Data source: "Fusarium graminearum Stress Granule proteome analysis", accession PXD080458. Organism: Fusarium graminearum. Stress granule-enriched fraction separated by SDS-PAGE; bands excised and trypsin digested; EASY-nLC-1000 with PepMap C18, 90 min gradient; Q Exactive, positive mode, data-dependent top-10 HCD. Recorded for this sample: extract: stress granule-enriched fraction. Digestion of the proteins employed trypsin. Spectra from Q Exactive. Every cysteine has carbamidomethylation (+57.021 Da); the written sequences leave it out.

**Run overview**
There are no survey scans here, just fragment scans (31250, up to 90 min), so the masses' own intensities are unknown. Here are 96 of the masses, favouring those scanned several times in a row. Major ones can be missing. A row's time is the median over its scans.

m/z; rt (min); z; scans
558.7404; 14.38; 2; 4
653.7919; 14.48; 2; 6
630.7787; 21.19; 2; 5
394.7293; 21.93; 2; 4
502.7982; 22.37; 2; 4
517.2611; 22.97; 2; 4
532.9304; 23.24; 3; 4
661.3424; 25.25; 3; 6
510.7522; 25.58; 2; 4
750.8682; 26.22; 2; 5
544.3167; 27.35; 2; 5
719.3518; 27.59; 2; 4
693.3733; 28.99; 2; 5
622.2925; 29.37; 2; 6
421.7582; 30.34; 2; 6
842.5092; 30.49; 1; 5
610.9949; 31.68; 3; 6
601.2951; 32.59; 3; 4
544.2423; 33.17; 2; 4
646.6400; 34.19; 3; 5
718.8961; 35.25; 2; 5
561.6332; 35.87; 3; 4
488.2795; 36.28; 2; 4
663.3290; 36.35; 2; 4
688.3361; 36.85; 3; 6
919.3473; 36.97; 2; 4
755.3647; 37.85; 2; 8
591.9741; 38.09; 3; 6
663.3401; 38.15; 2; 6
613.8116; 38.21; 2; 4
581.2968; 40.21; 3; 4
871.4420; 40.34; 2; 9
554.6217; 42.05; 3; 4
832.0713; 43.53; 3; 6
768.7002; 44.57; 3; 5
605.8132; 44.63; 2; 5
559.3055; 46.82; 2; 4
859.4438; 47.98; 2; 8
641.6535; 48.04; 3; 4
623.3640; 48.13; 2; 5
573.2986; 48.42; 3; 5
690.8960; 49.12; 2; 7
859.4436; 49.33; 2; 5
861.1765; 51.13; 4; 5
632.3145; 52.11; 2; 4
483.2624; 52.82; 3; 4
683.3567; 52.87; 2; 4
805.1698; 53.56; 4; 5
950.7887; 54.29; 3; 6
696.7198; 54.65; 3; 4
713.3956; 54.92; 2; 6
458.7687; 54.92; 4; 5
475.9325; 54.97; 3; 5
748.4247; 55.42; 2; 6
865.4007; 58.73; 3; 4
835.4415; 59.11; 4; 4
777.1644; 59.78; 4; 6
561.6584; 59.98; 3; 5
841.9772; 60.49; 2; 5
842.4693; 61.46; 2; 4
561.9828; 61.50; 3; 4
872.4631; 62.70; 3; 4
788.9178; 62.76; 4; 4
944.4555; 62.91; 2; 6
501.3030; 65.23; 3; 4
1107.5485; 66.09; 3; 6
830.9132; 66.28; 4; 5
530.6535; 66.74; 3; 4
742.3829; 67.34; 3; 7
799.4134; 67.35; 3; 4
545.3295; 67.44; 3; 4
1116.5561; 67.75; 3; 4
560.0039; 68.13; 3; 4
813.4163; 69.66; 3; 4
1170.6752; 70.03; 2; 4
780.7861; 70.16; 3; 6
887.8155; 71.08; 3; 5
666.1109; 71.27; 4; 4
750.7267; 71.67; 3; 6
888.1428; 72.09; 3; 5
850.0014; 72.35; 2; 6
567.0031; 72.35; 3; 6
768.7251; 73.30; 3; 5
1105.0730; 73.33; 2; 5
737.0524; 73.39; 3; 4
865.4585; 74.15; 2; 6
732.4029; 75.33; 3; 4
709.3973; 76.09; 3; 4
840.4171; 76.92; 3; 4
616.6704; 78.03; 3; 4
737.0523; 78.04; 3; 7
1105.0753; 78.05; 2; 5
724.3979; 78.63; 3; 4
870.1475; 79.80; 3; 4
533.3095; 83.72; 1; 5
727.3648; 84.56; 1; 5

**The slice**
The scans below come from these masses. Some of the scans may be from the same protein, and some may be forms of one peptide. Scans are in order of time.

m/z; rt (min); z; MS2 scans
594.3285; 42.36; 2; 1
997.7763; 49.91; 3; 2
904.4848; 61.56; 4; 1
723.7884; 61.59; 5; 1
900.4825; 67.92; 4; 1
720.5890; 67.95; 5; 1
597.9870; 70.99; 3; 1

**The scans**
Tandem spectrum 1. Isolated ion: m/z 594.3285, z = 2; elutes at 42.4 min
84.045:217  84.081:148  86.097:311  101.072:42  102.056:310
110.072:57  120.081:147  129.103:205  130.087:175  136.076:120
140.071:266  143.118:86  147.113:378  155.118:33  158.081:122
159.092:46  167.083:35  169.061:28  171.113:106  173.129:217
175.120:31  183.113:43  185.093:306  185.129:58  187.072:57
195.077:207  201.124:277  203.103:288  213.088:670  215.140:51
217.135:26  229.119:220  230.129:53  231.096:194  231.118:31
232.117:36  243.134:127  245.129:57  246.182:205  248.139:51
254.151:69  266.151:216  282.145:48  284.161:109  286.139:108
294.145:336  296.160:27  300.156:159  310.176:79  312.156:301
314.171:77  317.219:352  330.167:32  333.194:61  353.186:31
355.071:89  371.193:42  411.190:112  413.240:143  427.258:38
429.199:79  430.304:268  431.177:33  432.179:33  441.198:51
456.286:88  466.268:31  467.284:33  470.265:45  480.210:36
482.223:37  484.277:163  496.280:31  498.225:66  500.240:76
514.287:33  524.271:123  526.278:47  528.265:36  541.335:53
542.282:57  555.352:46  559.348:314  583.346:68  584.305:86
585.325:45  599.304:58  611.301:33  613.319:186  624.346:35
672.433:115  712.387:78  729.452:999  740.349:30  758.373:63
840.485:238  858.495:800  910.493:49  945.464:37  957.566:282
Proposed sequence: ETVEGLELAVK [99%]
Source protein: AB hydrolase-1 domain-containing protein (FUG_LOCUS35217, A0A2H3FKL3, Gibberella zeae)
Peak identities:
- Imm-E-H2O, 84.045
- Imm-K-NH3, 84.081
- Imm-L/I, 86.097
- a1, 102.056
- y1-H2O, 129.103
- y1-NH3, 130.087
- internal GL-CO, 143.118
- y1, 147.113
- internal EG-H2O, 169.061
- internal GL, 171.113
- internal TV-CO, 173.129
- internal TV-H2O, 183.113
- internal LA, 185.129
- internal EG, 187.072
- internal TV, 201.124
- a2, 203.103
- b2-H2O, 213.088
- internal LE-CO, 215.140
- internal VE, 229.119
- b2, 231.096
- internal LE, 243.134
- y2, 246.182
- internal EGL-H2O, 282.145
- internal VEG, 286.139
- internal ELA-H2O, 296.160
- internal EGL, 300.156
- b3-H2O, 312.156
- internal ELA, 314.171
- y3, 317.219
- b3, 330.167
- internal GLEL, 413.240
- internal LELA, 427.258
- internal EGLE, 429.199
- y4, 430.304
- b4-H2O, 441.198
- b5-H2O, 498.225
- y5-H2O, 541.335
- y5, 559.348
- prec-H2O++, 585.325
- b6-H2O, 611.301
- y6, 672.433
- y7, 729.452
- b7-H2O, 740.349
- y8-H2O, 840.485
- y8, 858.495
- y9, 957.566

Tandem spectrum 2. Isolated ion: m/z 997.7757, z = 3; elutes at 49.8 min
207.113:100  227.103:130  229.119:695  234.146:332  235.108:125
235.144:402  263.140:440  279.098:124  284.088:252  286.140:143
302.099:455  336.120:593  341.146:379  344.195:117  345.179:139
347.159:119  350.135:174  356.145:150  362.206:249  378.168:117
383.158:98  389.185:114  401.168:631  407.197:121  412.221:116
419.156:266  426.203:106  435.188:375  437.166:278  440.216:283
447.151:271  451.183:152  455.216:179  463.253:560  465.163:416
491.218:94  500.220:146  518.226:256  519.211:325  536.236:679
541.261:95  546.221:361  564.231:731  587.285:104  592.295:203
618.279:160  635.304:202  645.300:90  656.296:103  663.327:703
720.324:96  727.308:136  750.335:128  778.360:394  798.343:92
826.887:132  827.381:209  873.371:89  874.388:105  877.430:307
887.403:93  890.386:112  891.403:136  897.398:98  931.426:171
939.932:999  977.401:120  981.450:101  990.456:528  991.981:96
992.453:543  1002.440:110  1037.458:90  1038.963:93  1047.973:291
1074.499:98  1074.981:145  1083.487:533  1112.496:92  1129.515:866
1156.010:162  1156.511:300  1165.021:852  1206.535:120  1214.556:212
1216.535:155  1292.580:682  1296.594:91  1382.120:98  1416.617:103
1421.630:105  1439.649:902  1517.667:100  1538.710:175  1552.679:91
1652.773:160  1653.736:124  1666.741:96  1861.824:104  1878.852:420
Proposed sequence: VEGDYVYADTPENVFYHDVDAETQSK [99%]
Source protein: AB hydrolase-1 domain-containing protein (FUG_LOCUS35217, A0A2H3FKL3, Gibberella zeae)
Peak identities:
- internal YA-CO, 207.113
- internal PE, 227.103
- b2, 229.119
- y2, 234.146
- internal YA, 235.108
- internal YV-CO, 235.144
- internal YV, 263.140
- internal DY, 279.098
- internal EGD-H2O, 284.088
- b3, 286.140
- internal EGD, 302.099
- internal GDY, 336.120
- internal PEN, 341.146
- y3-H2O, 344.195
- y3-NH3, 345.179
- internal YAD, 350.135
- y3, 362.206
- internal DYV, 378.168
- b4-H2O, 383.158
- b4, 401.168
- internal YVY, 426.203
- internal GDYV, 435.188
- internal PENV, 440.216
- internal YADT, 451.183
- y4, 463.253
- internal EGDY, 465.163
- a5, 536.236
- b5-H2O, 546.221
- b5, 564.231
- internal PENVF, 587.285
- y5, 592.295
- y6, 663.327
- y12++, 720.324
- y7, 778.360
- y14++, 826.887
- y14++ iso1, 827.381
- y8, 877.430
- y15++, 891.403
- b8, 897.398
- y16-NH3++, 931.426
- y16++, 939.932
- y17-H2O++, 981.450
- y17++, 990.456
- y9, 992.453
- y18-H2O++, 1038.963
- y18++, 1047.973
- y19-NH3++, 1074.981
- y19++, 1083.487
- y10-NH3, 1112.496
- y10, 1129.515
- b20-H2O++, 1156.010
- y20-NH3++, 1156.511
- y21++, 1214.556
- y11, 1292.580
- y24++, 1382.120
- y12-H2O, 1421.630
- y12, 1439.649
- y13, 1538.710
- b14, 1552.679
- y14, 1652.773
- y16-NH3, 1861.824
- y16, 1878.852

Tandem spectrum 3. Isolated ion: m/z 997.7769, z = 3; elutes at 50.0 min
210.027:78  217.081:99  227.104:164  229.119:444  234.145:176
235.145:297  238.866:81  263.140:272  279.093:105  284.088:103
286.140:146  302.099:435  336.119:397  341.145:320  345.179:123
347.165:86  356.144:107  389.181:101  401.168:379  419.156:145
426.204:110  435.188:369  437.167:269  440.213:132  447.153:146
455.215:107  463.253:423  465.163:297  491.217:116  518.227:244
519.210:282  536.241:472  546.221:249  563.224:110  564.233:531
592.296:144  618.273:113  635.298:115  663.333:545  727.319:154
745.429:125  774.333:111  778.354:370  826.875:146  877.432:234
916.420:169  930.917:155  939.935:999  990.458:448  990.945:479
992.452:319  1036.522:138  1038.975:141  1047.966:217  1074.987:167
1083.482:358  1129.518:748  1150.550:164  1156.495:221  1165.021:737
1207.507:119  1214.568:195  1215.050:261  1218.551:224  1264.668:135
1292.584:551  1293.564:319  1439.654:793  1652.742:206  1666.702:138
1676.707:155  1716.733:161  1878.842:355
The same precursor as scan 2 and at about the same time. Recurring here: that scan's y14, y14++, y16, y16++, y17++, y18++, y19++ and y21++.
Proposed sequence: VEGDYVYADTPENVFYHDVDAETQSK [99%]
Source protein: AB hydrolase-1 domain-containing protein (FUG_LOCUS35217, A0A2H3FKL3, Gibberella zeae)
Peak identities:
- internal DT, 217.081
- internal PE, 227.104
- b2, 229.119
- y2, 234.145
- internal YV-CO, 235.145
- internal YV, 263.140
- internal EGD-H2O, 284.088
- b3, 286.140
- internal EGD, 302.099
- internal GDY, 336.119
- internal PEN, 341.145
- y3-NH3, 345.179
- b4, 401.168
- internal YVY, 426.204
- internal GDYV, 435.188
- internal PENV, 440.213
- y4, 463.253
- internal EGDY, 465.163
- a5, 536.241
- b5-H2O, 546.221
- internal FYHD, 563.224
- b5, 564.233
- y5, 592.296
- y6, 663.333
- y7, 778.354
- y14++, 826.875
- y8, 877.432
- y16-H2O++, 930.917
- y16++, 939.935
- y17++, 990.458
- y9, 992.452
- y18-H2O++, 1038.975
- y18++, 1047.966
- y19-NH3++, 1074.987
- y19++, 1083.482
- y10, 1129.518
- b20-NH3++, 1156.495
- b20++, 1165.021
- y21++, 1214.568
- y11, 1292.584
- y12, 1439.654
- y14, 1652.742
- y16, 1878.842

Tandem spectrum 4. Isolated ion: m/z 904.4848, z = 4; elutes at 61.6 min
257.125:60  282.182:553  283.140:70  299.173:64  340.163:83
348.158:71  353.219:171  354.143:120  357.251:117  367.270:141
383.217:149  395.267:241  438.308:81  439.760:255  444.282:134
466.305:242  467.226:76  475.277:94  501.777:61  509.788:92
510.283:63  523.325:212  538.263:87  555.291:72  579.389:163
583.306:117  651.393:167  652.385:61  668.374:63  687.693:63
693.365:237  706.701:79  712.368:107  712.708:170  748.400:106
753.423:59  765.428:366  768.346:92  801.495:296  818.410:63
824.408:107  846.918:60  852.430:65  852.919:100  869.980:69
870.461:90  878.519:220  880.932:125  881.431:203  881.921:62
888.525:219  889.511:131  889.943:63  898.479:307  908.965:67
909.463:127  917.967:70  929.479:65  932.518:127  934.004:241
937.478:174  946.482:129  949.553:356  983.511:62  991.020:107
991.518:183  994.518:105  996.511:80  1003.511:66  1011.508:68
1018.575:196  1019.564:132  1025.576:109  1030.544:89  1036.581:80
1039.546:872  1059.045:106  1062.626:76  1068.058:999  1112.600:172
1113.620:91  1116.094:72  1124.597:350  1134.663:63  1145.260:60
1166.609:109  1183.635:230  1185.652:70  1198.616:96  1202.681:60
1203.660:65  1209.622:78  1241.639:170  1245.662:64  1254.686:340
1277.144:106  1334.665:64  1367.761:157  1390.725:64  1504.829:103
Proposed sequence: AIPLAIQQNLASM[Oxidation]LGPNAGSFHIAASHSPFLSLPK [99%]
Source protein: AB hydrolase-1 domain-containing protein (FUG_LOCUS35217, A0A2H3FKL3, Gibberella zeae)
Peak identities:
- internal QQ, 257.125
- b3, 282.182
- internal PNA, 283.140
- internal NLA, 299.173
- internal GPNA, 340.163
- internal SM[Oxidation]L, 348.158
- y3, 357.251
- a4, 367.270
- b4, 395.267
- a5, 438.308
- y4, 444.282
- b5, 466.305
- internal PLAIQ, 523.325
- b6, 579.389
- y20+++, 693.365
- y21+++, 712.368
- y21+++ iso1, 712.708
- y7, 801.495
- y16++, 869.980
- y8, 888.525
- y17++, 898.479
- b9-NH3, 932.518
- y18++, 934.004
- b9, 949.553
- y19++, 991.020
- y19++ iso1, 991.518
- y9, 1025.576
- y20-H2O++, 1030.544
- y20++, 1039.546
- y21-H2O++, 1059.045
- b10, 1062.626
- y21++, 1068.058
- y10, 1112.600
- y22-NH3++, 1116.094
- b22++, 1124.597
- y11-NH3, 1166.609
- y11, 1183.635
- b12-H2O, 1202.681
- b12-NH3, 1203.660
- y24++, 1241.639
- y12, 1254.686
- y25++, 1277.144
- b13, 1367.761
- y27++, 1390.725
- y14, 1504.829

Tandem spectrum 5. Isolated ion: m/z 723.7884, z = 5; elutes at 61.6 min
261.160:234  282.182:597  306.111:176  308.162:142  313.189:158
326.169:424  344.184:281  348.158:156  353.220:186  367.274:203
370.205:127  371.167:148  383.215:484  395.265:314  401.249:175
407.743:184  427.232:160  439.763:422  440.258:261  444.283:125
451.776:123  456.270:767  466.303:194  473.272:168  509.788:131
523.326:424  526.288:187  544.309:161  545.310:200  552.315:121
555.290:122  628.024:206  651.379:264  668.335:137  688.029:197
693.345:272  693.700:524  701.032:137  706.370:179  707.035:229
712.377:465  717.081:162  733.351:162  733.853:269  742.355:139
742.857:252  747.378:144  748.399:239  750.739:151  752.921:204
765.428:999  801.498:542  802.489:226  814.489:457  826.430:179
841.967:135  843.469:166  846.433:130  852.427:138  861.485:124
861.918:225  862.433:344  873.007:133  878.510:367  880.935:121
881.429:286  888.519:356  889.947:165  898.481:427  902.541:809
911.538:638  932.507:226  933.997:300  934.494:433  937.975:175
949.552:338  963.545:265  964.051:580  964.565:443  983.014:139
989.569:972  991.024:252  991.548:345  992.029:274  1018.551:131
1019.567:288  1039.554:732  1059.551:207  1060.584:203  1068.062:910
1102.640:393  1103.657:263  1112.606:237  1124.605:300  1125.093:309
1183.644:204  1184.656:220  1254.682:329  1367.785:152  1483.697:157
Same neutral mass as scan 4, in a different charge state and at about the same time. Recurring here: that scan's y11, y12, y17++, y18++, y19++, y20++, y21++ and y21+++.
Proposed sequence: AIPLAIQQNLASM[Oxidation]LGPNAGSFHIAASHSPFLSLPK [99%]
Source protein: AB hydrolase-1 domain-containing protein (FUG_LOCUS35217, A0A2H3FKL3, Gibberella zeae)
Peak identities:
- b3, 282.182
- internal ASM[Oxidation], 306.111
- internal AIQ, 313.189
- internal SM[Oxidation]L, 348.158
- a4, 367.274
- internal QQN, 371.167
- b4, 395.265
- y7++, 401.249
- internal QNLA, 427.232
- y4, 444.283
- b5, 466.303
- internal PLAIQ, 523.326
- y21+++, 712.377
- y14++, 752.921
- y7, 801.498
- y8, 888.519
- y17++, 898.481
- b9-NH3, 932.507
- y18++, 933.997
- y18++ iso1, 934.494
- b9, 949.552
- y19++, 991.024
- y20++, 1039.554
- y21-NH3++, 1059.551
- y21++, 1068.062
- y10, 1112.606
- y22++, 1124.605
- y11, 1183.644
- y11 iso1, 1184.656
- y12, 1254.682
- y13, 1367.785

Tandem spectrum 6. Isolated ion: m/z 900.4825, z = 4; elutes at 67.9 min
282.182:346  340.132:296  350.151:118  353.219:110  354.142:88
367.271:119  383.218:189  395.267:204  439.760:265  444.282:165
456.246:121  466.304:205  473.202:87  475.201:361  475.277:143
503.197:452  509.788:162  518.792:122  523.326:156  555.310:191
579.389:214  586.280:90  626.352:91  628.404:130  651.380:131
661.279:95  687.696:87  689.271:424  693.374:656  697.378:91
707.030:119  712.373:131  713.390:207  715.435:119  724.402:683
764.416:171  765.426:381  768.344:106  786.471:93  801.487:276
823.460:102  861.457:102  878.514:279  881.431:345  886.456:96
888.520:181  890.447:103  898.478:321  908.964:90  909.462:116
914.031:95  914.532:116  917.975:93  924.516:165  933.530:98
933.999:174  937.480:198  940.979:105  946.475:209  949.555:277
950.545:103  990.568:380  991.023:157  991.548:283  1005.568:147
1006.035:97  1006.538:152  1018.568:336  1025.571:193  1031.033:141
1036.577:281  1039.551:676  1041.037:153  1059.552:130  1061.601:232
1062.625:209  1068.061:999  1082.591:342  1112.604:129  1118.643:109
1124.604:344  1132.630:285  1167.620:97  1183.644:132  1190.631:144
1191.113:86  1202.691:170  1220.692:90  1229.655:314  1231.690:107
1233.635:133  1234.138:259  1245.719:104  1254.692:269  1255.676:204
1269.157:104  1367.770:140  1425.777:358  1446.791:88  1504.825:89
Relative to scan 5, this peptide measures about 16.00 Da lighter. The peaks in common include scan 5's y13, y17++, y18++, y19++, y20++, y21++, y21+++ and y22++.
Proposed sequence: AIPLAIQQNLASMLGPNAGSFHIAASHSPFLSLPK [99%]
Source protein: AB hydrolase-1 domain-containing protein (FUG_LOCUS35217, A0A2H3FKL3, Gibberella zeae)
Peak identities:
- b3, 282.182
- a4, 367.271
- b4, 395.267
- y4, 444.282
- b5, 466.304
- internal PLAIQ, 523.326
- b6, 579.389
- internal PLAIQQ, 651.380
- y20+++, 693.374
- y21+++, 712.373
- y7, 801.487
- y16-NH3++, 861.457
- y8, 888.520
- y17++, 898.478
- y18++, 933.999
- b9, 949.555
- y19++, 991.023
- y9, 1025.571
- y20-NH3++, 1031.033
- y20++, 1039.551
- y21-NH3++, 1059.552
- b10, 1062.625
- y21++, 1068.061
- y10, 1112.604
- y22++, 1124.604
- y11, 1183.644
- b12-H2O, 1202.691
- b12, 1220.692
- y24++, 1233.635
- y24++ iso1, 1234.138
- y12, 1254.692
- y25++, 1269.157
- y13, 1367.770
- b14-H2O, 1446.791
- y14, 1504.825
Likely co-fragmented peptide: VAAIEAIAAGFASPSALLK/2 at m/z 900.52, with y6 628.404, y7 715.435, y8 786.471, y10 990.568, y11 1061.601, y13 1245.719

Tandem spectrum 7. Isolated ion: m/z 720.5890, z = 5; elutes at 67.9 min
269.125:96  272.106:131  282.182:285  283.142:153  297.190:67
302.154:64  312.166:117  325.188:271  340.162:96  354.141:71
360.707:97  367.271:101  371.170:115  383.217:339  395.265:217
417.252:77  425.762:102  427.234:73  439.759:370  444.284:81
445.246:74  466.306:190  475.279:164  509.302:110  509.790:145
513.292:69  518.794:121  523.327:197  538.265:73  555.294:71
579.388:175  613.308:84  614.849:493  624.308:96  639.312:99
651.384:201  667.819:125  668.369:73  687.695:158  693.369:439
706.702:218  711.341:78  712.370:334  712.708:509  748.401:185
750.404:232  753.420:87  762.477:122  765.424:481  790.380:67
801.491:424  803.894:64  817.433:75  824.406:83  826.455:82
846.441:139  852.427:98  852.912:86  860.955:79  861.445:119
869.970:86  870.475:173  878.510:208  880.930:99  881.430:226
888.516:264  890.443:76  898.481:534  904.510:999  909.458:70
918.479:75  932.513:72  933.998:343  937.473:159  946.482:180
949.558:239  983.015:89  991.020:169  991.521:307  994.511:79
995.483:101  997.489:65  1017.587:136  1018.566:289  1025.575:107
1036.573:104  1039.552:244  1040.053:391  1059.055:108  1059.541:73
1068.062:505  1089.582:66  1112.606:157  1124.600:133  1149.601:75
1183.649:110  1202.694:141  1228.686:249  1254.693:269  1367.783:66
Same neutral mass as scan 6, at another charge and at about the same time. The peaks in common include that scan's y17++, y18++, y19++, y20++, y20+++, y21++, y21+++ and y22++.
Proposed sequence: AIPLAIQQNLASMLGPNAGSFHIAASHSPFLSLPK [99%]
Source protein: AB hydrolase-1 domain-containing protein (FUG_LOCUS35217, A0A2H3FKL3, Gibberella zeae)
Peak identities:
- internal GPN, 269.125
- b3, 282.182
- internal PNA, 283.142
- internal MLG, 302.154
- internal GPNA, 340.162
- a4, 367.271
- internal QQN, 371.170
- b4, 395.265
- internal QNLA, 427.234
- y4, 444.284
- internal SPFL, 445.246
- b5, 466.306
- y9++, 513.292
- internal PLAIQ, 523.327
- b6, 579.388
- internal PLAIQQ, 651.384
- y20+++, 693.369
- y21+++, 712.370
- y21+++ iso1, 712.708
- y7, 801.491
- y15++, 826.455
- y25+++, 846.441
- y16-H2O++, 860.955
- y16++, 869.970
- y16++ iso1, 870.475
- y8, 888.516
- y17++, 898.481
- b9-NH3, 932.513
- y18++, 933.998
- b9, 949.558
- y19++, 991.020
- y19++ iso1, 991.521
- y9, 1025.575
- y20++, 1039.552
- y20++ iso1, 1040.053
- y21-H2O++, 1059.055
- y21-NH3++, 1059.541
- y21++, 1068.062
- y10, 1112.606
- y22++, 1124.600
- y11, 1183.649
- b12-H2O, 1202.694
- y12, 1254.693
- y13, 1367.783

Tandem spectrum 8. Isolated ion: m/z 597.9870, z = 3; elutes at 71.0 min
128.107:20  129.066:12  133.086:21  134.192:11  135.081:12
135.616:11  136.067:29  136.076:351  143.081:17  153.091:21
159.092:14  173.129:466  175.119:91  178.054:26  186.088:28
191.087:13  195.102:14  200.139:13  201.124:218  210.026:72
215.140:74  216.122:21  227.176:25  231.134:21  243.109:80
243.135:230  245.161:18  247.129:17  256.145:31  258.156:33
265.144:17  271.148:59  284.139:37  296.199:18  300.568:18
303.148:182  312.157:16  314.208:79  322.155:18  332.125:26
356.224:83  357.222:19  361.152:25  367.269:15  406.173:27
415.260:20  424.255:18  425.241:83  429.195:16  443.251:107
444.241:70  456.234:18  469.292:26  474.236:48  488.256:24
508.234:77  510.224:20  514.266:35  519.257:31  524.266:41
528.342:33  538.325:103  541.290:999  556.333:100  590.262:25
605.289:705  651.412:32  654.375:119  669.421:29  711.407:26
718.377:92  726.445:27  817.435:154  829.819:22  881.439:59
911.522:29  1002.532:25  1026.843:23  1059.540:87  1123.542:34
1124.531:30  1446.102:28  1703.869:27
Proposed sequence: SILELLGGQYLPWM[Oxidation]R [99%]
Source protein: AB hydrolase-1 domain-containing protein (FUG_LOCUS35217, A0A2H3FKL3, Gibberella zeae)
Peak identities:
- Imm-Y, 136.076
- Imm-W, 159.092
- a2, 173.129
- y1, 175.119
- internal GQ, 186.088
- b2, 201.124
- internal LE-CO, 215.140
- internal IL, 227.176
- internal GGQ, 243.109
- internal LE, 243.135
- internal PW-CO, 256.145
- y2-CH4SO, 258.156
- y4-CH4SO++, 271.148
- internal PW, 284.139
- b3-H2O, 296.199
- y4++, 303.148
- b3, 314.208
- y2, 322.155
- internal GGQY, 406.173
- b4-H2O, 425.241
- b4, 443.251
- y3, 508.234
- a5, 528.342
- b5-H2O, 538.325
- y4-CH4SO, 541.290
- b5, 556.333
- y4, 605.289
- b6-H2O, 651.412
- y5-CH4SO, 654.375
- b6, 669.421
- y5, 718.377
- b7, 726.445
- y6-CH4SO, 817.435
- y6, 881.439
- b9, 911.522
- y9-CH4SO, 1059.540
- y9, 1123.542

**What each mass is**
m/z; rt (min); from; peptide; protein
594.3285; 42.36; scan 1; ETVEGLELAVK; AB hydrolase-1 domain-containing protein (A0A2H3FKL3)
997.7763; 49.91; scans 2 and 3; VEGDYVYADTPENVFYHDVDAETQSK; AB hydrolase-1 domain-containing protein (A0A2H3FKL3)
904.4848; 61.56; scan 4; AIPLAIQQNLASM[Oxidation]LGPNAGSFHIAASHSPFLSLPK; AB hydrolase-1 domain-containing protein (A0A2H3FKL3)
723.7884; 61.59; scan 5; AIPLAIQQNLASM[Oxidation]LGPNAGSFHIAASHSPFLSLPK; AB hydrolase-1 domain-containing protein (A0A2H3FKL3)
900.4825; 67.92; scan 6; AIPLAIQQNLASMLGPNAGSFHIAASHSPFLSLPK; AB hydrolase-1 domain-containing protein (A0A2H3FKL3)
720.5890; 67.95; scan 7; AIPLAIQQNLASMLGPNAGSFHIAASHSPFLSLPK; AB hydrolase-1 domain-containing protein (A0A2H3FKL3)
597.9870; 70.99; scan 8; SILELLGGQYLPWM[Oxidation]R; AB hydrolase-1 domain-containing protein (A0A2H3FKL3)

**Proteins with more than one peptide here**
- Scans 1, 2, 3, 4, 5, 6, 7 and 8: 4 peptides of AB hydrolase-1 domain-containing protein (FUG_LOCUS35217, A0A2H3FKL3, Gibberella zeae). These scans cover residues 121-161 and 198-243 of its 251 residues.